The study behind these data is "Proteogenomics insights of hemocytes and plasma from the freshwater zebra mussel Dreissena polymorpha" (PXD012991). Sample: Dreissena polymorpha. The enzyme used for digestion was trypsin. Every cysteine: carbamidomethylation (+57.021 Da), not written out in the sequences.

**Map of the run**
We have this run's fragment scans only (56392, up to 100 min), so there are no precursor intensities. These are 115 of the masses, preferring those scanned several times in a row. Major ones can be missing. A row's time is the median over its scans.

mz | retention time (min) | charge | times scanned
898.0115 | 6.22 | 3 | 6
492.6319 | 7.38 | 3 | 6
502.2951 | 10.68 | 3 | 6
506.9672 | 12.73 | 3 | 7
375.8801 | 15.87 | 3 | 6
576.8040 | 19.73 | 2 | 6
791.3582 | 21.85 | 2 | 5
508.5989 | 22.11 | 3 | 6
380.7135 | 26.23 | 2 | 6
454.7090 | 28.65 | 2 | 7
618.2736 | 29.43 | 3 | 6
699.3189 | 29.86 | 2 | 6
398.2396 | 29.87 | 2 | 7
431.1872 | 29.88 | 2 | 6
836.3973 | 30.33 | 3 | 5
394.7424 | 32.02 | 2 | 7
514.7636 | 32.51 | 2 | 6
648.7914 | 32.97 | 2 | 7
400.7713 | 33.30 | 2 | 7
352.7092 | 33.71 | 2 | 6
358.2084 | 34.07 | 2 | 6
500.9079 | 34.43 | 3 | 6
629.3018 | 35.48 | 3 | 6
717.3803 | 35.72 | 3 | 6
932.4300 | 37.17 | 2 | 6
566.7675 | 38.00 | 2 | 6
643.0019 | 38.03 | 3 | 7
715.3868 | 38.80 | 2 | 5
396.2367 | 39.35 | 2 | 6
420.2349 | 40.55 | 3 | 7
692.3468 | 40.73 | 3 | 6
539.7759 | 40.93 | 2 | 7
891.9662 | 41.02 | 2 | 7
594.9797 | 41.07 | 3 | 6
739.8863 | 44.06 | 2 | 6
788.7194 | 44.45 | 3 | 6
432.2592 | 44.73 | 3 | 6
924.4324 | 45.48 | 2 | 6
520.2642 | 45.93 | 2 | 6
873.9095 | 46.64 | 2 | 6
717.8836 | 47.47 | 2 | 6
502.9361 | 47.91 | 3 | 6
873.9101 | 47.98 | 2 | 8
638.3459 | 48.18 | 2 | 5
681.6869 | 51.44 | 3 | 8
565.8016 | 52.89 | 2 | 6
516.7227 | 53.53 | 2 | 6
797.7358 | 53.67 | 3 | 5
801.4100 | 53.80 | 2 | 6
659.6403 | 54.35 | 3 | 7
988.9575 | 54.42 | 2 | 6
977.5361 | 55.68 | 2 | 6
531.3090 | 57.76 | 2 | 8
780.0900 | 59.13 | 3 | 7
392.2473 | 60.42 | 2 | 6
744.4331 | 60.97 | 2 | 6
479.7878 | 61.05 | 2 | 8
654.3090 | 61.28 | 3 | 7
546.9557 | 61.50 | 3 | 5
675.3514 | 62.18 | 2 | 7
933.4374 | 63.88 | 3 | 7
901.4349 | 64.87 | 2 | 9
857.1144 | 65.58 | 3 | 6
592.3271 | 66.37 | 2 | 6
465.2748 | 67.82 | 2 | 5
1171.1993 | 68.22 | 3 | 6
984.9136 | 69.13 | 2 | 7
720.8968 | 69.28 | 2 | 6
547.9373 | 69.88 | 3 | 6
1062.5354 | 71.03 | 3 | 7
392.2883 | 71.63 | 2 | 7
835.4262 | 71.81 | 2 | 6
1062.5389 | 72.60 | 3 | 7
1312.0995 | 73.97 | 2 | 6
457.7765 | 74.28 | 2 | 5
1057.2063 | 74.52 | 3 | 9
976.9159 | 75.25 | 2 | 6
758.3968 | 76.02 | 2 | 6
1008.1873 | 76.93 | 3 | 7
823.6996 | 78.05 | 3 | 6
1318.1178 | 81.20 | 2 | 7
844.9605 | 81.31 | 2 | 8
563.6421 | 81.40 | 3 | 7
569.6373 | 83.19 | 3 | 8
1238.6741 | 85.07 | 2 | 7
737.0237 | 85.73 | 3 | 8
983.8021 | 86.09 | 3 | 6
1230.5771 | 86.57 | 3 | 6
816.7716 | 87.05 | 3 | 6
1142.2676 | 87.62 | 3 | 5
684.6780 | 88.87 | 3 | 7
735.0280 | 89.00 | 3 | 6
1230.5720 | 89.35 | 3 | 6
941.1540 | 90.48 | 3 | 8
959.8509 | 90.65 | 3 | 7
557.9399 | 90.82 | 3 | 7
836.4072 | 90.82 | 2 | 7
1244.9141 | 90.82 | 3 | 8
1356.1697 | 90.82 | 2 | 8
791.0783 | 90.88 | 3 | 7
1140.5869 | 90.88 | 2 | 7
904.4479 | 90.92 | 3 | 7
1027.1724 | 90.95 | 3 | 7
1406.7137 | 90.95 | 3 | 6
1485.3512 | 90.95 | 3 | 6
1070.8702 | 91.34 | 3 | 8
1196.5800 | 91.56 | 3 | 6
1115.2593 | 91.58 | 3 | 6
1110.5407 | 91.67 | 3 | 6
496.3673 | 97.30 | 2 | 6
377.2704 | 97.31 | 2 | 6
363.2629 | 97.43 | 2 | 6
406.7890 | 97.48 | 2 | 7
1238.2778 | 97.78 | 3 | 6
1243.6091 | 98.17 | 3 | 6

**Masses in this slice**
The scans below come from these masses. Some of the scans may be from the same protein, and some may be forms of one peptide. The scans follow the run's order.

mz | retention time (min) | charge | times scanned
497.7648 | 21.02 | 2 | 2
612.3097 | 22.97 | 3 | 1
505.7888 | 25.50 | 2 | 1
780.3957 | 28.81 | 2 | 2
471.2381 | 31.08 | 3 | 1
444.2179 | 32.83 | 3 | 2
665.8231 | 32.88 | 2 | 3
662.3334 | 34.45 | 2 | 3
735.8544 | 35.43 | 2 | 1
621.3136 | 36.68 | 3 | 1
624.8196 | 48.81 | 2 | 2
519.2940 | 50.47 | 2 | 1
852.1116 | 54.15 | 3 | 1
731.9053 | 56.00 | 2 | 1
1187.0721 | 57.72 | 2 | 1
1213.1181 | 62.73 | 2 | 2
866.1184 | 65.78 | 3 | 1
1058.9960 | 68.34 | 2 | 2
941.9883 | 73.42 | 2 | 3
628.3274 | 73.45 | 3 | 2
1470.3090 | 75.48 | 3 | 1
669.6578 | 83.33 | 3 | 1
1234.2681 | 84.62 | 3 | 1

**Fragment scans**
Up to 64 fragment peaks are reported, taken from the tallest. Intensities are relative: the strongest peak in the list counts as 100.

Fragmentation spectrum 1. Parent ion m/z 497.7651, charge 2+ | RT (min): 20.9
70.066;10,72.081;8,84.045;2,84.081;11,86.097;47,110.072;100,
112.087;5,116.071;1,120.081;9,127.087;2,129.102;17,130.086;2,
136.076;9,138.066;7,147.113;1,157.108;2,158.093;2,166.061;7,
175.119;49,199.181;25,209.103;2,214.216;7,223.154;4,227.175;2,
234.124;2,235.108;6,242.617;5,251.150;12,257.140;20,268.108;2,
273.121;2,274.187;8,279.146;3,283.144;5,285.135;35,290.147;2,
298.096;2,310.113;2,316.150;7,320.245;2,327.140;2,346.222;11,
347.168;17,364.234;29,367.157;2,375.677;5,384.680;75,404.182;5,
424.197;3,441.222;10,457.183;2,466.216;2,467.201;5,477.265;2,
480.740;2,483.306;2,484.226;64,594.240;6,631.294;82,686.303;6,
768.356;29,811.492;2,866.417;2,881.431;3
Fragment annotation:
imm(L/I) 86.097
imm(H) 110.072
imm(R-NH3) 112.087
imm(F) 120.081
y1-H2O 157.108
y1-NH3 158.093
y1 175.119
a2 199.181
LH-CO internal 223.154
b2 227.175
y4++ 242.617
LH internal 251.150
HF-CO internal 257.140
y2-NH3 273.121
HF internal 285.135
y2 290.147
HGD internal 310.113
y5++ 316.150
b3-H2O 346.222
y3 347.168
b3 364.234
y6-H2O++ 375.677
y6++ 384.680
y7++ 441.222
FHGD internal 457.183
y4-H2O 466.216
y4-NH3 467.201
y4 484.226
y5 631.294
y6 768.356
y7 881.431
Interpretation: LLHFHGDR - 99%

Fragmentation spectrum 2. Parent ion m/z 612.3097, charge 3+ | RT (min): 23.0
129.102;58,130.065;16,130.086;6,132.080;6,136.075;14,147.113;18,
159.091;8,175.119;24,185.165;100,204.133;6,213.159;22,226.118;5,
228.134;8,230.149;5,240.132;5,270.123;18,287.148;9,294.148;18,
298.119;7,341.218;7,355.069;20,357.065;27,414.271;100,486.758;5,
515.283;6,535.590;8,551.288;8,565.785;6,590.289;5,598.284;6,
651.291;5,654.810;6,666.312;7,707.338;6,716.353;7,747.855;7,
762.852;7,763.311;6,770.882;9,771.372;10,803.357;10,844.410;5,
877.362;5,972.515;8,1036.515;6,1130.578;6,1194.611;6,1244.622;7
Fragment annotation:
y1-H2O 129.102
y1-NH3 130.086
y1 147.113
imm(W) 159.091
a2 185.165
b2 213.159
y2-CH4SO 230.149
y2 294.148
b3 341.218
y4 551.288
y12++ 654.810
y5 666.312
b13++ 707.338
y13++ 747.855
y9-CH4SO 972.515
y9 1036.515
y11-CH4SO 1130.578
y12-CH4SO 1244.622
Interpretation: LVQWNGTGANKDEKM[+15.9949]K - 99%

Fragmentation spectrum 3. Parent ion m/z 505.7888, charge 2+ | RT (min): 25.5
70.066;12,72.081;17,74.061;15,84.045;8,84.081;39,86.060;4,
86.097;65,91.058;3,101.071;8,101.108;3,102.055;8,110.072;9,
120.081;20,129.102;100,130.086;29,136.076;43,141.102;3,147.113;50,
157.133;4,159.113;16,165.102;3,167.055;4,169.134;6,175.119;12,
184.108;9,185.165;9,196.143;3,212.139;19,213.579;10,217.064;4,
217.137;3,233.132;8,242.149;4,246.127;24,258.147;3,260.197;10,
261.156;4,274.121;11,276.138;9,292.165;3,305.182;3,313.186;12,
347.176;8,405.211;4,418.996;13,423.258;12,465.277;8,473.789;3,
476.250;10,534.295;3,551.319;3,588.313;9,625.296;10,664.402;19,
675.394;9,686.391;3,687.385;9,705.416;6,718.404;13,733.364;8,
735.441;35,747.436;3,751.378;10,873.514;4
Fragment annotation:
imm(Q-NH3) 84.045
imm(K-NH3) 84.081
imm(L/I) 86.097
imm(Q) 101.071
imm(K) 101.108
y1-H2O 129.102
y1-NH3 130.086
imm(Y) 136.076
y1 147.113
b2-CH4SO 212.139
y2 260.197
b2 276.138
ALQ internal 313.186
b3 347.176
LQY internal 405.211
y3 423.258
precursor-CH4SO++ 473.789
ALQY internal 476.250
y4-NH3 534.295
y4 551.319
b5 588.313
y5 664.402
b6-CH4SO 687.385
b6-H2O 733.364
y6 735.441
b6 751.378
Interpretation: M[+15.9949]KALQYIK - 99%

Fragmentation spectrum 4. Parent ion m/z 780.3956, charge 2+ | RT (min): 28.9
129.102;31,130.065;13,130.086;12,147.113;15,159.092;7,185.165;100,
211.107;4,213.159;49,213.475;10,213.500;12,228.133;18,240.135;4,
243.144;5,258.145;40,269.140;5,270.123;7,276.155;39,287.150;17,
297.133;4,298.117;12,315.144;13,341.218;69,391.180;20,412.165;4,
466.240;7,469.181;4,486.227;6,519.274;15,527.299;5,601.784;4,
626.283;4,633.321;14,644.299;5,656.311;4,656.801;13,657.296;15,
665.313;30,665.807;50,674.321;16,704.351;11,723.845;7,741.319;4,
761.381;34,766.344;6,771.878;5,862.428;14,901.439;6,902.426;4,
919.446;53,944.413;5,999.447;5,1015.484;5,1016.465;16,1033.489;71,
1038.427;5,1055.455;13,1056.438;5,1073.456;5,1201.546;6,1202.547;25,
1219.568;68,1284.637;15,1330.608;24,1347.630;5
Compared with scan 2, the neutral mass is about 275.13 Da lighter. Shared peaks include scan 2's b2, b3 and y1. Moved by the same mass: that scan's y4 to 276.155 (y2 here), y5 to 391.180 (y3 here), y9 to 761.381 (y7 here).
Fragment annotation:
y1-H2O 129.102
y1-NH3 130.086
y1 147.113
imm(W) 159.092
a2 185.165
b2 213.159
VQ internal 228.133
NK internal 243.144
y2-H2O 258.145
y2 276.155
QW-CO internal 287.150
QW internal 315.144
b3 341.218
y3 391.180
y4 519.274
b4 527.299
y11-NH3++ 601.784
y5 633.321
y12-H2O++ 665.313
y12-NH3++ 665.807
y12++ 674.321
y6 704.351
y13++ 723.845
y7 761.381
precursor-NH3++ 771.878
y8 862.428
y9-H2O 901.439
y9-NH3 902.426
y9 919.446
y10-H2O 1015.484
y10-NH3 1016.465
y10 1033.489
y11-H2O 1201.546
y11-NH3 1202.547
y11 1219.568
b12 1284.637
y12-NH3 1330.608
y12 1347.630
Interpretation: LVQWNGTGANKDEK - 99%

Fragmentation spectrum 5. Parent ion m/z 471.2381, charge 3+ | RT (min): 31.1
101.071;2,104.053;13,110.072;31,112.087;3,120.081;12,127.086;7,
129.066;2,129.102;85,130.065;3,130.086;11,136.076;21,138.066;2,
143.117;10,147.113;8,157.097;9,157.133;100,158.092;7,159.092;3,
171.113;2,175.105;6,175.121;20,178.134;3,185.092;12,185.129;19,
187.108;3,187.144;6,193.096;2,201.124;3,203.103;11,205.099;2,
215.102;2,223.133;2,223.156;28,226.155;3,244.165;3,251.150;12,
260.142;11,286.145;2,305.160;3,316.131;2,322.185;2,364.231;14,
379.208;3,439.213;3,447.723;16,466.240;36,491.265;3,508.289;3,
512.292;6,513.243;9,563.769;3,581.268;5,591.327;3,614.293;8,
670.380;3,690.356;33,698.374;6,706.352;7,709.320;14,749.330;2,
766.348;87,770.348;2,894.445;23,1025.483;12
Fragment annotation:
GA-CO internal 101.071
imm(M) 104.053
imm(R-NH3) 112.087
imm(F) 120.081
GA internal 129.066
a2 157.133
y1-NH3 158.092
y1 175.121
TT-H2O internal 185.092
b2 185.129
TT internal 203.103
MK internal 260.142
y2-NH3 305.160
y2 322.185
y3 379.208
y9-NH3++ 439.213
y9++ 447.723
y4 466.240
y10++ 513.243
y11++ 563.769
y5 581.268
y12++ 614.293
precursor++ 706.352
y7 709.320
y8-NH3 749.330
y8 766.348
y9 894.445
y10 1025.483
Interpretation: AITTMKGGADSGFR - 99%

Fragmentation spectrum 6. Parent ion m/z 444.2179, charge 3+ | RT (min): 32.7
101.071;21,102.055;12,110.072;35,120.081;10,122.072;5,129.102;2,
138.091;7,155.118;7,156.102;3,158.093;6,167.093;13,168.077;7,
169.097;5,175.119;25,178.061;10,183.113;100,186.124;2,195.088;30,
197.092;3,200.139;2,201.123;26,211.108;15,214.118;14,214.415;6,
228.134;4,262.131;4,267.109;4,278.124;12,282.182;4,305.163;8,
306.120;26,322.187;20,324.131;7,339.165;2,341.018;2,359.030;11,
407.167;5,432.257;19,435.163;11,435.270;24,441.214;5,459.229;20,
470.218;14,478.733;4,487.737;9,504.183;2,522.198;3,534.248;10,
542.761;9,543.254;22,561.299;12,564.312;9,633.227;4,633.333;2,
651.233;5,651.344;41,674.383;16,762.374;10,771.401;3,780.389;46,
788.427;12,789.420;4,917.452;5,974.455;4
Fragment annotation:
imm(Q) 101.071
a1 102.055
imm(H) 110.072
imm(F) 120.081
y1-NH3 158.093
GH-CO internal 167.093
y1 175.119
GH internal 195.088
VQ-CO internal 200.139
a2 201.123
b2-H2O 211.108
VQ internal 228.134
HE internal 267.109
y2-NH3 305.163
GHE-H2O internal 306.120
y2 322.187
GHE internal 324.131
b3-H2O 339.165
y3 435.270
y7++ 459.229
y8-H2O++ 478.733
y8++ 487.737
y9-H2O++ 542.761
y9-NH3++ 543.254
y4 564.312
y5-H2O 633.333
y5 651.344
y6-H2O 762.374
y6 780.389
y7 917.452
Interpretation: EVQGHESELFR - 99%

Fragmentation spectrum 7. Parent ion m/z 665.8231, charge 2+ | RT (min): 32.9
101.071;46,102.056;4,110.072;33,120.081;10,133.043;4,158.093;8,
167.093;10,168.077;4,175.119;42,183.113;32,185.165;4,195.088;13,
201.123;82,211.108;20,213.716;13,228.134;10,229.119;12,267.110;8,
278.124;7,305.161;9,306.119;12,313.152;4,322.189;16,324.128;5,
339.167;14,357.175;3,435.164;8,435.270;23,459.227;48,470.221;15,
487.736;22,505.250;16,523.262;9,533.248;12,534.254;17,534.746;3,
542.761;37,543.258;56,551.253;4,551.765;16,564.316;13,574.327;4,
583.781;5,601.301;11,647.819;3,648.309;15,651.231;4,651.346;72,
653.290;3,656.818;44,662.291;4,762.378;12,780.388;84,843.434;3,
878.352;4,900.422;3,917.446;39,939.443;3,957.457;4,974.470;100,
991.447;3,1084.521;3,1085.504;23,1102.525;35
The same neutral mass as scan 6, at another charge and at about the same time. Recurring here: that scan's y2, y3, y4, y5, y6, y7, y7++ and y8++.
Fragment annotation:
imm(Q) 101.071
a1 102.056
imm(H) 110.072
imm(F) 120.081
y1-NH3 158.093
GH-CO internal 167.093
y1 175.119
GH internal 195.088
a2 201.123
b2-H2O 211.108
VQ internal 228.134
b2 229.119
HE internal 267.110
y2-NH3 305.161
GHE-H2O internal 306.119
y2 322.189
GHE internal 324.128
b3-H2O 339.167
b3 357.175
y3 435.270
y7++ 459.227
y8++ 487.736
a5 523.262
b5-H2O 533.248
y9-H2O++ 542.761
y9-NH3++ 543.258
b5 551.253
y9++ 551.765
y4 564.316
y10++ 601.301
y5 651.346
precursor-H2O++ 656.818
b6-H2O 662.291
y6-H2O 762.378
y6 780.388
b8-H2O 878.352
y7-NH3 900.422
y7 917.446
y8 974.470
b9-H2O 991.447
y9-H2O 1084.521
y9-NH3 1085.504
y9 1102.525
Interpretation: EVQGHESELFR - 99%

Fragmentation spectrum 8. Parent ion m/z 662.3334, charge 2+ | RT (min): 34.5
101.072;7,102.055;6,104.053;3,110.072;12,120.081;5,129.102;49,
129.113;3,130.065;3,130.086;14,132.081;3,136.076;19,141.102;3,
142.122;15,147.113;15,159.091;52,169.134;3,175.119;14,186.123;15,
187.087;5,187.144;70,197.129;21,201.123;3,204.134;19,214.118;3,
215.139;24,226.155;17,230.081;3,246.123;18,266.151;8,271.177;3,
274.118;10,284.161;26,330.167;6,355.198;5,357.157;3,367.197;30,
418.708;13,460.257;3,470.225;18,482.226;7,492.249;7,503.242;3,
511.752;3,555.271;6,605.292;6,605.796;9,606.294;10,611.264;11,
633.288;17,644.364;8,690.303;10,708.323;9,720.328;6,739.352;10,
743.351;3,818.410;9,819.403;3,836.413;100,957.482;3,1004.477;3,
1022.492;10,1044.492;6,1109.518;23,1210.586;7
Fragment annotation:
imm(E) 102.055
y1-H2O 129.102
y1-NH3 130.086
imm(Y) 136.076
y1 147.113
imm(W) 159.091
y2-H2O 186.123
a2 187.144
b2-H2O 197.129
y2 204.134
b2 215.139
PK internal 226.155
SW-CO internal 246.123
SW internal 274.118
b3-H2O 284.161
PKE internal 355.198
y3 367.197
y7++ 418.708
b8-H2O++ 470.225
y4 482.226
y8-NH3++ 503.242
y8++ 511.752
y9++ 555.271
y10++ 605.796
y10++ iso1 606.294
y5 611.264
PKEDY internal 633.288
y6 739.352
y7-H2O 818.410
y7-NH3 819.403
y7 836.413
b8 957.482
y8-H2O 1004.477
y8 1022.492
y9 1109.518
y10 1210.586
Interpretation: ITSWPKEDYGK - 99%

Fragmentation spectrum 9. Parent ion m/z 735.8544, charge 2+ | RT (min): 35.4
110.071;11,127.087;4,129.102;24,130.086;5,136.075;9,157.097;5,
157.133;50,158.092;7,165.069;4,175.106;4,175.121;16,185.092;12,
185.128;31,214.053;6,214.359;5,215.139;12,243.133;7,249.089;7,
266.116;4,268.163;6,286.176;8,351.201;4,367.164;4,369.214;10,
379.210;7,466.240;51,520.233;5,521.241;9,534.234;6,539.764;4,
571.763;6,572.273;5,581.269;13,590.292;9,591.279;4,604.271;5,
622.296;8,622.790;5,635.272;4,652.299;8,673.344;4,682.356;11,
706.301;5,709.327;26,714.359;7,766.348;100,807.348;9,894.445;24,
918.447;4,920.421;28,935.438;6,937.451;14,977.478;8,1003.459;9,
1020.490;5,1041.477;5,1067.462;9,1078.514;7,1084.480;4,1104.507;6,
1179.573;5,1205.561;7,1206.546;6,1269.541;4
Relative to scan 5, the neutral mass is about 59.00 Da heavier. Shared peaks include scan 5's b2, y1, y3, y4, y5, y7 and y8. Moved by the same mass: that scan's y10 to 1084.480.
Fragment annotation:
a2 157.133
y1-NH3 158.092
y1 175.121
b2 185.128
IT internal 215.139
TM[+15.9949] internal 249.089
b3-H2O 268.163
b3 286.176
b4-H2O 369.214
y3 379.210
y4 466.240
TTM[+15.9949]K[+43.0058] internal 521.241
y10-NH3++ 534.234
y5 581.269
y6-NH3 635.272
y6 652.299
y7 709.327
y8 766.348
y9-NH3 920.421
y9 937.451
y10-CH4SO 1020.490
y10-NH3 1067.462
y10 1084.480
y12-NH3 1269.541
Interpretation: AITTM[+15.9949]K[+43.0058]GGADSGFR - 90%

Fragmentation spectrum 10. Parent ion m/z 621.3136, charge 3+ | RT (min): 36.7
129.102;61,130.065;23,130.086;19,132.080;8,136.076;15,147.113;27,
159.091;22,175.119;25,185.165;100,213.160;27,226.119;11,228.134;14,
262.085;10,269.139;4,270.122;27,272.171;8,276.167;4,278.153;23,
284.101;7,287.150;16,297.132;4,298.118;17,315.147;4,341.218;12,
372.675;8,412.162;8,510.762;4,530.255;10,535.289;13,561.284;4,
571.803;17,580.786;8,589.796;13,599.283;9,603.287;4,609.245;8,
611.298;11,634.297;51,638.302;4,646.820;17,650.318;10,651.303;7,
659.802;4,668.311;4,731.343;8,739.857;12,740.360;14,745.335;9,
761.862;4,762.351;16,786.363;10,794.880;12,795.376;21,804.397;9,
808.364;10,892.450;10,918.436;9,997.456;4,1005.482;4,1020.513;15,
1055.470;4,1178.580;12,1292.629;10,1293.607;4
Fragment annotation: none
Interpretation: none found

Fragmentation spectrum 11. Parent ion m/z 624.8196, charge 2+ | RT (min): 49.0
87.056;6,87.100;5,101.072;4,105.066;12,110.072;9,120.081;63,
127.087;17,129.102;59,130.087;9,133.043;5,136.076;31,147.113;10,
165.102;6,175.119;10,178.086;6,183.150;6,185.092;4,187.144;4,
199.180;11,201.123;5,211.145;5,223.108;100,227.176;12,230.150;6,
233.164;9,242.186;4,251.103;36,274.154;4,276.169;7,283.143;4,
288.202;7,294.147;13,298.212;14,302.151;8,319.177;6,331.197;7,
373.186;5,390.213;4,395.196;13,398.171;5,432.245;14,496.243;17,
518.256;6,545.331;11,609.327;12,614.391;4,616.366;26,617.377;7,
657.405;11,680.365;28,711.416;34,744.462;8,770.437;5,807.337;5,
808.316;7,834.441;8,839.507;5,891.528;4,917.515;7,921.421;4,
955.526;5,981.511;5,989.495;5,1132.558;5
Fragment annotation:
imm(F) 120.081
y1-H2O 129.102
y1-NH3 130.087
imm(Y) 136.076
y1 147.113
a2 223.108
y2-CH4SO 230.150
b2 251.103
y2 294.147
FK[+43.0058] internal 319.177
y3-CH4SO 331.197
FK[+43.0058]A internal 390.213
y3 395.196
b3 398.171
y4-CH4SO 432.245
y4 496.243
y5-CH4SO 545.331
y5 609.327
y6-CH4SO 616.366
y6 680.365
y7-NH3 834.441
y8-NH3 981.511
Interpretation: SYFK[+43.0058]AITTM[+15.9949]K - 90%

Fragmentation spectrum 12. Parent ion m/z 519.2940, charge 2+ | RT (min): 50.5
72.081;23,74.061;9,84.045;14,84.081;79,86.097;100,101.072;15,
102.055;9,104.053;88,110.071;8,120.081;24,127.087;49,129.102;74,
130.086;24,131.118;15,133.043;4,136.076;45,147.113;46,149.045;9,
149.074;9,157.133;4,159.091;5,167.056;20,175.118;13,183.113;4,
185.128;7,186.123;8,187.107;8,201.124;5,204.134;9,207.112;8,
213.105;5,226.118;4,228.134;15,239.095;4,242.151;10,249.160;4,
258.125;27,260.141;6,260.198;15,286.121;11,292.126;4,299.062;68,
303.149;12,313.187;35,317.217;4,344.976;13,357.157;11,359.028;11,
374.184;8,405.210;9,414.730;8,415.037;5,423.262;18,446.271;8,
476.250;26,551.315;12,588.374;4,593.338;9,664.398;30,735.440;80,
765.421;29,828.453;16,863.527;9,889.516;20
Against scan 3, this peptide measures about 27.01 Da heavier. Recurring here: that scan's y1, y2, y3, y4, y5 and y6. Moved by the same mass: scan 3's b2 to 303.149, b3 to 374.184.
Fragment annotation:
imm(Q-NH3) 84.045
imm(K-NH3) 84.081
imm(L/I) 86.097
imm(Q) 101.072
imm(M) 104.053
y1-H2O 129.102
y1-NH3 130.086
imm(Y) 136.076
y1 147.113
AL-CO internal 157.133
AL internal 185.128
LQ internal 242.151
y2 260.198
b2-NH3 286.121
QY internal 292.126
b2 303.149
ALQ internal 313.187
b3-NH3 357.157
b3 374.184
LQY internal 405.210
y3 423.262
ALQY internal 476.250
y4 551.315
y5 664.398
y6 735.440
y7-NH3 889.516
Interpretation: MK[+43.0058]ALQYIK - 75% / [+43.0058]-MKALQYIK - 15%

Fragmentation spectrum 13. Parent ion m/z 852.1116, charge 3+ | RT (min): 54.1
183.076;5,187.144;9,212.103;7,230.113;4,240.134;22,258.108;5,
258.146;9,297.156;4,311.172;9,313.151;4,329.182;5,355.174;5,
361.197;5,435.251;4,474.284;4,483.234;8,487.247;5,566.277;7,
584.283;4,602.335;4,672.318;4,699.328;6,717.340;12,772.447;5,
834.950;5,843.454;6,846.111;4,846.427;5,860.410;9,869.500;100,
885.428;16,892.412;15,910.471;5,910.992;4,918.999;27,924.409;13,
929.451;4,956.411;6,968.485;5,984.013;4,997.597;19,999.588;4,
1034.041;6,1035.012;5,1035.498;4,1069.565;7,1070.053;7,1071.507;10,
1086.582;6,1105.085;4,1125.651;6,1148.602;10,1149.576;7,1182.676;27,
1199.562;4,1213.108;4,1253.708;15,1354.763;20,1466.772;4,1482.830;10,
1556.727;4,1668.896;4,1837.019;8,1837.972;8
Fragment annotation:
QT-H2O internal 212.103
QT internal 230.113
b2-H2O 240.134
b2 258.146
PAW internal 355.174
y2 361.197
y7++ 435.251
y3 474.284
PAWQ internal 483.234
b5 487.247
PAWQT internal 584.283
y4 602.335
b7-H2O 699.328
b7 717.340
y6 772.447
y14++ 834.950
precursor-NH3+++ 846.111
y7 869.500
b9 885.428
y16-NH3++ 910.471
y16++ 918.999
y8 997.597
y18++ 1034.041
y19++ 1069.565
b10 1071.507
y20++ 1105.085
y9 1125.651
y21++ 1148.602
y10 1182.676
b11 1199.562
y22++ 1213.108
y11 1253.708
y12 1354.763
y13 1482.830
b15 1556.727
y14 1668.896
y16 1837.019
Interpretation: KESAATEPAWQTAGQKPGLQIWR via the M+1 peak - 90%

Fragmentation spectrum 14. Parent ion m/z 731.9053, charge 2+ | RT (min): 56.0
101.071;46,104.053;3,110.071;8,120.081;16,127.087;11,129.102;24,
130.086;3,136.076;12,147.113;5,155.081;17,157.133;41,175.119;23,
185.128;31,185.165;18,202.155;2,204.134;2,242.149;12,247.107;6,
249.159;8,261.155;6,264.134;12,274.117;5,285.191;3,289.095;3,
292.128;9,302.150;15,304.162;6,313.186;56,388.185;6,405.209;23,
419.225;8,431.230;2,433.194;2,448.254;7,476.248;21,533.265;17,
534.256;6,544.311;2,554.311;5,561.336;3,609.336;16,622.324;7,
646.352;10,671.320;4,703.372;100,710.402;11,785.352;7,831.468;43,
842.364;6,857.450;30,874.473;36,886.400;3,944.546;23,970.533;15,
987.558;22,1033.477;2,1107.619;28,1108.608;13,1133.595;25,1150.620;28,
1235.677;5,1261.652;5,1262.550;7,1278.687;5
Fragment annotation:
imm(Q) 101.071
imm(Y) 136.076
a2 157.133
y1 175.119
b2 185.128
LQ internal 242.149
QY-CO internal 264.134
a3 285.191
QY internal 292.128
y2 304.162
b3 313.186
y3-NH3 388.185
y3 405.209
a4 448.254
b4 476.248
y4 533.265
y5 646.352
y6 703.372
y7-NH3 857.450
y7 874.473
y8-NH3 970.533
y8 987.558
y9-NH3 1133.595
y9 1150.620
y10-NH3 1261.652
y10 1278.687
Interpretation: ALQYIK[+43.0058]GLQTER - 90%

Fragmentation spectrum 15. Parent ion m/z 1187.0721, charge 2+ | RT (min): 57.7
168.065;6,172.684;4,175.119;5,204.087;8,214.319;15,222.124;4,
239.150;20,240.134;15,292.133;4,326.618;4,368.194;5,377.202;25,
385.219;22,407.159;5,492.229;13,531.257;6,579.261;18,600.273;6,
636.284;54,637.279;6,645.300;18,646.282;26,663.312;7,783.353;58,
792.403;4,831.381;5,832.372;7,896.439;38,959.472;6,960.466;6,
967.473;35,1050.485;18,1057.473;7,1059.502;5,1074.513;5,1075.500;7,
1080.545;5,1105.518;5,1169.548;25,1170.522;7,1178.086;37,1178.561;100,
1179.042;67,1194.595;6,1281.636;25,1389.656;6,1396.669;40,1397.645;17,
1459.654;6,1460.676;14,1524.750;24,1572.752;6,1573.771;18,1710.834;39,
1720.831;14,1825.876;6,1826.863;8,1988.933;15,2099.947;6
Fragment annotation:
b2-H2O 239.150
b2-NH3 240.134
b3-NH3 368.194
y3 377.202
b3 385.219
QYD internal 407.159
y4 492.229
b4-NH3 531.257
y5 579.261
y6 636.284
b5-H2O 645.300
b5-NH3 646.282
b5 663.312
y7 783.353
b6-H2O 831.381
b6-NH3 832.372
y8 896.439
b7-H2O 959.472
b7-NH3 960.466
y9 967.473
y18-NH3++ 1050.485
b8-H2O 1074.513
b8-NH3 1075.500
y10 1080.545
b19-NH3++ 1105.518
precursor-H2O++ 1178.086
precursor-NH3++ 1178.561
y11 1194.595
y12 1281.636
b11-NH3 1389.656
y13 1396.669
b12-NH3 1460.676
y14 1524.750
b13-NH3 1573.771
y15 1710.834
b14-NH3 1720.831
y16 1825.876
y17 1988.933
y18-NH3 2099.947
Interpretation: QKQYDWKDSNLALFGSDTEK - 99%

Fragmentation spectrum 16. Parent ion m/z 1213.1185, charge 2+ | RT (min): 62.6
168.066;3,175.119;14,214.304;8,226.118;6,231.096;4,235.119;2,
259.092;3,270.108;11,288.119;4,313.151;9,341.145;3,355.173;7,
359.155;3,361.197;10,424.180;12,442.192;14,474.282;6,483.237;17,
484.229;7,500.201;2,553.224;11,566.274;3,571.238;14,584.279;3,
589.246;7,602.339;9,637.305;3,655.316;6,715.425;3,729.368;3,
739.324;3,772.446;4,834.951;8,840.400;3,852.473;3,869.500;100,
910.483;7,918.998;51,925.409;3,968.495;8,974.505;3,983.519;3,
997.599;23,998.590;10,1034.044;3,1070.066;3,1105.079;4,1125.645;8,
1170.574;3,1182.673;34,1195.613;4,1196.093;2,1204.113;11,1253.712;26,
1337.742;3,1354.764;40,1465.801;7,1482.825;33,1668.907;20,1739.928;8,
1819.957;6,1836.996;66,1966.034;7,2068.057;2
Fragment annotation:
y1 175.119
TE internal 231.096
b3-H2O 270.108
b3 288.119
b4-H2O 341.145
b4 359.155
y2 361.197
b5-H2O 442.192
y3 474.282
PAWQ internal 483.237
b6-H2O 571.238
PAWQT internal 584.279
b6 589.246
y4 602.339
PAWQTA internal 655.316
y5 715.425
b8-H2O 739.324
y6 772.446
y14++ 834.951
y7-NH3 852.473
y7 869.500
y16-NH3++ 910.483
y16++ 918.998
b9-H2O 925.409
y17-H2O++ 974.505
y17++ 983.519
y8 997.599
y18++ 1034.044
y20++ 1105.079
y9 1125.645
y10 1182.673
precursor-H2O++ 1204.113
y11 1253.712
y12-NH3 1337.742
y12 1354.764
y13-NH3 1465.801
y13 1482.825
y14 1668.907
y15 1739.928
y16-NH3 1819.957
y16 1836.996
y17 1966.034
Interpretation: ESAATEPAWQTAGQKPGLQIWR - 99%

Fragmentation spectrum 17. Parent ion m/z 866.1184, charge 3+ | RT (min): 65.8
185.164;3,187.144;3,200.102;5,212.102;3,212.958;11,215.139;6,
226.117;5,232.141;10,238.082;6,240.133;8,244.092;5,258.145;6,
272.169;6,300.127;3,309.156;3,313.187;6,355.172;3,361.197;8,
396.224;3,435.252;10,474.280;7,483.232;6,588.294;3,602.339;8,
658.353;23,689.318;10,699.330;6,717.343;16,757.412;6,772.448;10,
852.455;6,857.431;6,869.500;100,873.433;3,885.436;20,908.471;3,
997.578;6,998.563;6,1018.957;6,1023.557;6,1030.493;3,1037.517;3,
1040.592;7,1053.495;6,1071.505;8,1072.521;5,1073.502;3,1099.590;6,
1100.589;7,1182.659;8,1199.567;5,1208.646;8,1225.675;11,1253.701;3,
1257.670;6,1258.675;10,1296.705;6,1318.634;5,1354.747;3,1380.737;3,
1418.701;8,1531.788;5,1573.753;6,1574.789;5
Against scan 16, this peptide measures about 171.11 Da heavier. Shared peaks include that scan's y2, y3, y4, y6 and y7.
Fragment annotation:
b2-H2O 240.133
b2 258.145
y2 361.197
PGLQ internal 396.224
y7++ 435.252
y3 474.280
PAWQ internal 483.232
b6 588.294
y4 602.339
b7-H2O 699.330
b7 717.343
y6 772.448
a9 857.431
y7 869.500
b9 885.436
y8-NH3 1023.557
y8 1040.592
b10-H2O 1053.495
b10 1071.505
b11 1199.567
y10-NH3 1208.646
y10 1225.675
y11 1296.705
y12-NH3 1380.737
Interpretation: KESAATEPAWQTAGQK[+43.0058]PGLQIWR - 90%

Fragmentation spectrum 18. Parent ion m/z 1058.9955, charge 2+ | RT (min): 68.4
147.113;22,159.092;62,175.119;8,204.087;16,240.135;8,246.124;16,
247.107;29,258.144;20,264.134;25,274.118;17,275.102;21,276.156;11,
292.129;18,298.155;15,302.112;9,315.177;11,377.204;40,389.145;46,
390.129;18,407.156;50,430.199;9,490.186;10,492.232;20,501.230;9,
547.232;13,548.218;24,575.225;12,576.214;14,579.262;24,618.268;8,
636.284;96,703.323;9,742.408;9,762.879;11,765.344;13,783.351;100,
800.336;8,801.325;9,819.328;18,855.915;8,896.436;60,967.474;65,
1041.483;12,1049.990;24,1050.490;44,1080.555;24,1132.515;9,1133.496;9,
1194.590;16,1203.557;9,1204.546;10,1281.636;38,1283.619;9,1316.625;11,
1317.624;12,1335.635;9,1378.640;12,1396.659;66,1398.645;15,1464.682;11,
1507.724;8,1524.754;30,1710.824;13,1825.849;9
Against scan 15, this peptide measures about 256.15 Da lighter. The peaks in common include that scan's y9, y10, y11, y12, y13, y14, y15 and y16. Shifted by that mass: scan 15's b5 to 407.156 (b3 here).
Fragment annotation:
y1 147.113
imm(W) 159.092
y2-H2O 258.144
a2 264.134
b2-H2O 274.118
b2-NH3 275.102
y2 276.156
b2 292.129
DW internal 302.112
y3 377.204
b3-H2O 389.145
b3-NH3 390.129
b3 407.156
y4 492.232
b4-H2O 575.225
b4-NH3 576.214
y5 579.262
y6-H2O 618.268
y6 636.284
b5-H2O 703.323
y14++ 762.879
y7-H2O 765.344
y7 783.351
b6-NH3 819.328
y15++ 855.915
y8 896.436
y9 967.474
precursor-H2O++ 1049.990
precursor-NH3++ 1050.490
y10 1080.555
b9-H2O 1132.515
b9-NH3 1133.496
y11 1194.590
y12 1281.636
b11-H2O 1316.625
b11-NH3 1317.624
y13-H2O 1378.640
y13 1396.659
b12-NH3 1464.682
y14-NH3 1507.724
y14 1524.754
y15 1710.824
y16 1825.849
Interpretation: QYDWKDSNLALFGSDTEK - 99%

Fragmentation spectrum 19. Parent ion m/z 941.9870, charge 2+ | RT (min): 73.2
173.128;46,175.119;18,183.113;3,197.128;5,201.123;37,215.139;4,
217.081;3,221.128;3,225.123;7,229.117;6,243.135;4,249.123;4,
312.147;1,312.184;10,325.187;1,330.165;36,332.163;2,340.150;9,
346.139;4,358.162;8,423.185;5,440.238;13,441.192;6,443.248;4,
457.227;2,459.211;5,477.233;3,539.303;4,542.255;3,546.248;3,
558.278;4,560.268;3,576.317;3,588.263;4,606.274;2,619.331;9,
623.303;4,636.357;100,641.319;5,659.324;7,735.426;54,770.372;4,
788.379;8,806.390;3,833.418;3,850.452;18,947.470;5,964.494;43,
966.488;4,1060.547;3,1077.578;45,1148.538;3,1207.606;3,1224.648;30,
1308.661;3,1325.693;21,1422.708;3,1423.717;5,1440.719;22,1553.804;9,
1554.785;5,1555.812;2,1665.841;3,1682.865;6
Fragment annotation:
a2 173.128
y1 175.119
b2-H2O 183.113
VP internal 197.128
b2 201.123
EL-CO internal 215.139
DT internal 217.081
TF-CO internal 221.128
EL-H2O internal 225.123
VE internal 229.117
EL internal 243.135
TF internal 249.123
PVQ internal 325.187
b3 330.165
ELD-H2O internal 340.150
ELD internal 358.162
y3 440.238
b4 443.248
VELD internal 457.227
ELDT internal 459.211
LDTF internal 477.233
y4 539.303
b5 558.278
y5-NH3 619.331
y5 636.357
b6-H2O 641.319
b6 659.324
y6 735.426
b7-H2O 788.379
b7 806.390
y7-NH3 833.418
y7 850.452
y8-NH3 947.470
y8 964.494
y9-NH3 1060.547
y9 1077.578
b10 1148.538
y10 1224.648
y11-NH3 1308.661
y11 1325.693
y12-H2O 1422.708
y12 1440.719
y13 1553.804
Interpretation: TVELDTFLNDVPVQHR - 99%

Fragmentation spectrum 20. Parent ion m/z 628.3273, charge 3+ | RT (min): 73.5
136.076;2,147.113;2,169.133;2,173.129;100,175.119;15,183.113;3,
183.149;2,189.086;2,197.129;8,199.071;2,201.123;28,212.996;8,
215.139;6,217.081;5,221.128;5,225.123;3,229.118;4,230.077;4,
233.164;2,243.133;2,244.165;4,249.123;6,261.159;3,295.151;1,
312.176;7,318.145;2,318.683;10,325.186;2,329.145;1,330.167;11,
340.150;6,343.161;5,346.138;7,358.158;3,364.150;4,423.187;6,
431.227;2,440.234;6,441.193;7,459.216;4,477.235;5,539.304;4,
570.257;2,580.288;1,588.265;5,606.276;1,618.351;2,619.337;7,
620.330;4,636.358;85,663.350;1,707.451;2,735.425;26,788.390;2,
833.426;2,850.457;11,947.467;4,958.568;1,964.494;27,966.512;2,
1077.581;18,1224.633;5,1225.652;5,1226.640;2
The same neutral mass as scan 19, in a different charge state and at about the same time. Shared peaks include scan 19's y3, y4, y5, y6, y7, y8, y9 and y10.
Fragment annotation:
VP-CO internal 169.133
a2 173.129
y1 175.119
b2-H2O 183.113
DT-CO internal 189.086
VP internal 197.129
DT-H2O internal 199.071
b2 201.123
EL-CO internal 215.139
DT internal 217.081
TF-CO internal 221.128
EL-H2O internal 225.123
VE internal 229.118
ND internal 230.077
FL-CO internal 233.164
EL internal 243.133
TF internal 249.123
FL internal 261.159
y2-NH3 295.151
y2 312.176
y5++ 318.683
PVQ internal 325.186
NDV internal 329.145
b3 330.167
ELD-H2O internal 340.150
LND internal 343.161
DTF-H2O internal 346.138
ELD internal 358.158
DTF internal 364.150
y3 440.234
LDTF internal 477.235
y4 539.304
y5-NH3 619.337
y5 636.358
y11++ 663.350
y6 735.425
b7-H2O 788.390
y7-NH3 833.426
y7 850.457
y8-NH3 947.467
y8 964.494
y9 1077.581
y10 1224.633
Interpretation: TVELDTFLNDVPVQHR - 99%

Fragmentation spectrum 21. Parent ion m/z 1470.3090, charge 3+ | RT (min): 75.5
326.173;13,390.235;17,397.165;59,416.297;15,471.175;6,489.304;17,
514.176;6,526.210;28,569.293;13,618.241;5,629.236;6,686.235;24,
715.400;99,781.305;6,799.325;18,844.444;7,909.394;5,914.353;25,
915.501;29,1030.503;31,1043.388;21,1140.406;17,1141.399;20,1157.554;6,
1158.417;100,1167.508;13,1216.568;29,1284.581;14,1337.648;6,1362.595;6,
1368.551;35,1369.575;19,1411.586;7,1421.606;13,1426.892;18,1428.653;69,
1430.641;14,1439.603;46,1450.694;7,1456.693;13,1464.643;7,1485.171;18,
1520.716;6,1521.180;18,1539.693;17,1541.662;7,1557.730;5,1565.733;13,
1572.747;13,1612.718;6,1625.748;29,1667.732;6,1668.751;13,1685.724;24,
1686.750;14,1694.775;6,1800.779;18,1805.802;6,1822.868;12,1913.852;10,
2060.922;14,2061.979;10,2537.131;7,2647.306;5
Fragment annotation:
DPI internal 326.173
y3 390.235
b3 397.165
PEDE internal 471.175
y4 489.304
PDADD internal 514.176
b4 526.210
PEVKD internal 569.293
PEDEF internal 618.241
b5 686.235
y6 715.400
b6-H2O 781.305
b6 799.325
y7 844.444
b7 914.353
y9 1030.503
b8 1043.388
b9-H2O 1140.406
b9-H2O iso1 1141.399
b9 1158.417
y11 1216.568
b11 1368.551
b12-H2O 1421.606
y13 1428.653
b12 1439.603
y25++ 1485.171
y14-NH3 1539.693
y28++ 1625.748
y15-H2O 1667.732
y15-NH3 1668.751
y15 1685.724
y16 1800.779
y17 1913.852
y18 2060.922
Interpretation: CHVECLDEDPIAPEDEFYKFLDEQPDADDAEPEVKDK via the M+1 peak - 99%

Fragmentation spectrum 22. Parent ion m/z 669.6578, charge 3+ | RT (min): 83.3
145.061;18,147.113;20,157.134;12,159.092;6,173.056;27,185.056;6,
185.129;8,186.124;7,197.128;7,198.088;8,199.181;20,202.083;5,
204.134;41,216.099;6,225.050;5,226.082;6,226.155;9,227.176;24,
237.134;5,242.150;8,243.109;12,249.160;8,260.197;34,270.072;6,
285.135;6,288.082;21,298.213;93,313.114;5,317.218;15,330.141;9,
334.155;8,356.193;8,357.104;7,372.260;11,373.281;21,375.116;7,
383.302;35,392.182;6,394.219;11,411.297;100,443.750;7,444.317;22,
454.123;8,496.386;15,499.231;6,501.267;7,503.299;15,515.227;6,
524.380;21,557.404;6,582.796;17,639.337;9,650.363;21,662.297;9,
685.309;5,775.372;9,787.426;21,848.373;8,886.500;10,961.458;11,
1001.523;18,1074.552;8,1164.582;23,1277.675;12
Fragment annotation:
a2 145.061
y1 147.113
imm(W) 159.092
b2 173.056
y2-H2O 186.124
y2 204.134
b3-H2O 270.072
b3 288.082
y3 317.218
SNQ internal 330.141
NQL internal 356.193
b4-H2O 357.104
b4 375.116
LYD internal 392.182
y6++ 394.219
y7++ 443.750
DVHF internal 499.231
y8++ 501.267
y4 503.299
YDVH internal 515.227
y9++ 582.796
y10++ 639.337
y5 650.363
y6 787.426
y7 886.500
y8 1001.523
y9 1164.582
y10 1277.675
Interpretation: DGDSNQLLYDVHFWIGK - 99%

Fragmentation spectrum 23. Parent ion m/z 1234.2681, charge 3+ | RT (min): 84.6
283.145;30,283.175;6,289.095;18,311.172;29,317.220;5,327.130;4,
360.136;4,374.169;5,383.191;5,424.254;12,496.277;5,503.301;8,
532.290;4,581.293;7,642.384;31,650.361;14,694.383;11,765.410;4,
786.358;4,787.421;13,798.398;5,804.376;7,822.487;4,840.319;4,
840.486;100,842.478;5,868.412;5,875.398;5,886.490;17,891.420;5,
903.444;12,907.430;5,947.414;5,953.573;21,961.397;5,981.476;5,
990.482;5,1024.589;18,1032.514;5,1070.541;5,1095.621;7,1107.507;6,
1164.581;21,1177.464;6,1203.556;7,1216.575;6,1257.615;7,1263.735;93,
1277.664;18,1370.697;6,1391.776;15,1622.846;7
Fragment annotation:
a2 283.145
y3 317.220
y4 503.301
y5 650.361
y6 787.421
y7 886.490
b8 961.397
y9 1164.581
b21-NH3++ 1203.556
y10 1277.664
Interpretation: FYDGDSYIILNTYKDGDSNQLLYDVHFWIGK via the M+1 peak - 55% / FYDGDSYIILN[+0.9840]TYKDGDSNQLLYDVHFWIGK - 15% / FYDGDSYIILNTYKDGDSN[+0.9840]QLLYDVHFWIGK - 15% / none of these - 15%

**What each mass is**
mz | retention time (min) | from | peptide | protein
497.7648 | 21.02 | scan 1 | LLHFHGDR | Actin-modulator (A0A9D4GPX7)
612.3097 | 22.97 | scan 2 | LVQWNGTGANKDEKM[+15.9949]K | Actin-modulator (A0A9D4GPX7)
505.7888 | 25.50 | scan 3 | M[+15.9949]KALQYIK | Actin-modulator (A0A9D4GPX7)
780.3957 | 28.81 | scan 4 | LVQWNGTGANKDEK | Actin-modulator (A0A9D4GPX7)
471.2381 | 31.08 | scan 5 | AITTMKGGADSGFR | Actin-modulator (A0A9D4GPX7)
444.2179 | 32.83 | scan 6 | EVQGHESELFR | Actin-modulator (A0A9D4GPX7)
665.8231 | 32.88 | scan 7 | EVQGHESELFR | Actin-modulator (A0A9D4GPX7)
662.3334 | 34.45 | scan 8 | ITSWPKEDYGK | Actin-modulator (A0A9D4GPX7)
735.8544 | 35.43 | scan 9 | AITTM[+15.9949]K[+43.0058]GGADSGFR | Actin-modulator (A0A9D4GPX7)
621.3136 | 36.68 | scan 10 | unassigned | -
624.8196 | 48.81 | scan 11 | SYFK[+43.0058]AITTM[+15.9949]K | Actin-modulator (A0A9D4GPX7)
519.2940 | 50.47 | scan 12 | MK[+43.0058]ALQYIK (site uncertain) | Actin-modulator (A0A9D4GPX7)
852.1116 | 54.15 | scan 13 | KESAATEPAWQTAGQKPGLQIWR via the M+1 peak | a variant or close relative of Actin-modulator (A0A9D4GPX7)
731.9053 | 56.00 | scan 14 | ALQYIK[+43.0058]GLQTER | Actin-modulator (A0A9D4GPX7)
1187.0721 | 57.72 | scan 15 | QKQYDWKDSNLALFGSDTEK | Actin-modulator (A0A9D4GPX7)
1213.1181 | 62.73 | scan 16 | ESAATEPAWQTAGQKPGLQIWR | a variant or close relative of Actin-modulator (A0A9D4GPX7)
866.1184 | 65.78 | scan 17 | KESAATEPAWQTAGQK[+43.0058]PGLQIWR | a variant or close relative of Actin-modulator (A0A9D4GPX7)
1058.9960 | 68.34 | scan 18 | QYDWKDSNLALFGSDTEK | Actin-modulator (A0A9D4GPX7)
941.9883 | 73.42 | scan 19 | TVELDTFLNDVPVQHR | Actin-modulator (A0A9D4GPX7)
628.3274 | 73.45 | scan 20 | TVELDTFLNDVPVQHR | Actin-modulator (A0A9D4GPX7)
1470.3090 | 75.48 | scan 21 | CHVECLDEDPIAPEDEFYKFLDEQPDADDAEPEVKDK via the M+1 peak | Actin-modulator (A0A9D4GPX7)
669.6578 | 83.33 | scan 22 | DGDSNQLLYDVHFWIGK | Actin-modulator (A0A9D4GPX7)
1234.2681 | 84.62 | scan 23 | FYDGDSYIILNTYKDGDSNQLLYDVHFWIGK via the M+1 peak (uncertain) | Actin-modulator (A0A9D4GPX7)

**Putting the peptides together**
- Scans 1, 2, 3, 4, 5, 6, 7, 8, 9, 11, 12, 13, 14, 15, 16, 17, 18, 19, 20, 21, 22 and 23: 17 peptides of Actin-modulator (DPMN_121119, A0A9D4GPX7) or of its close relatives.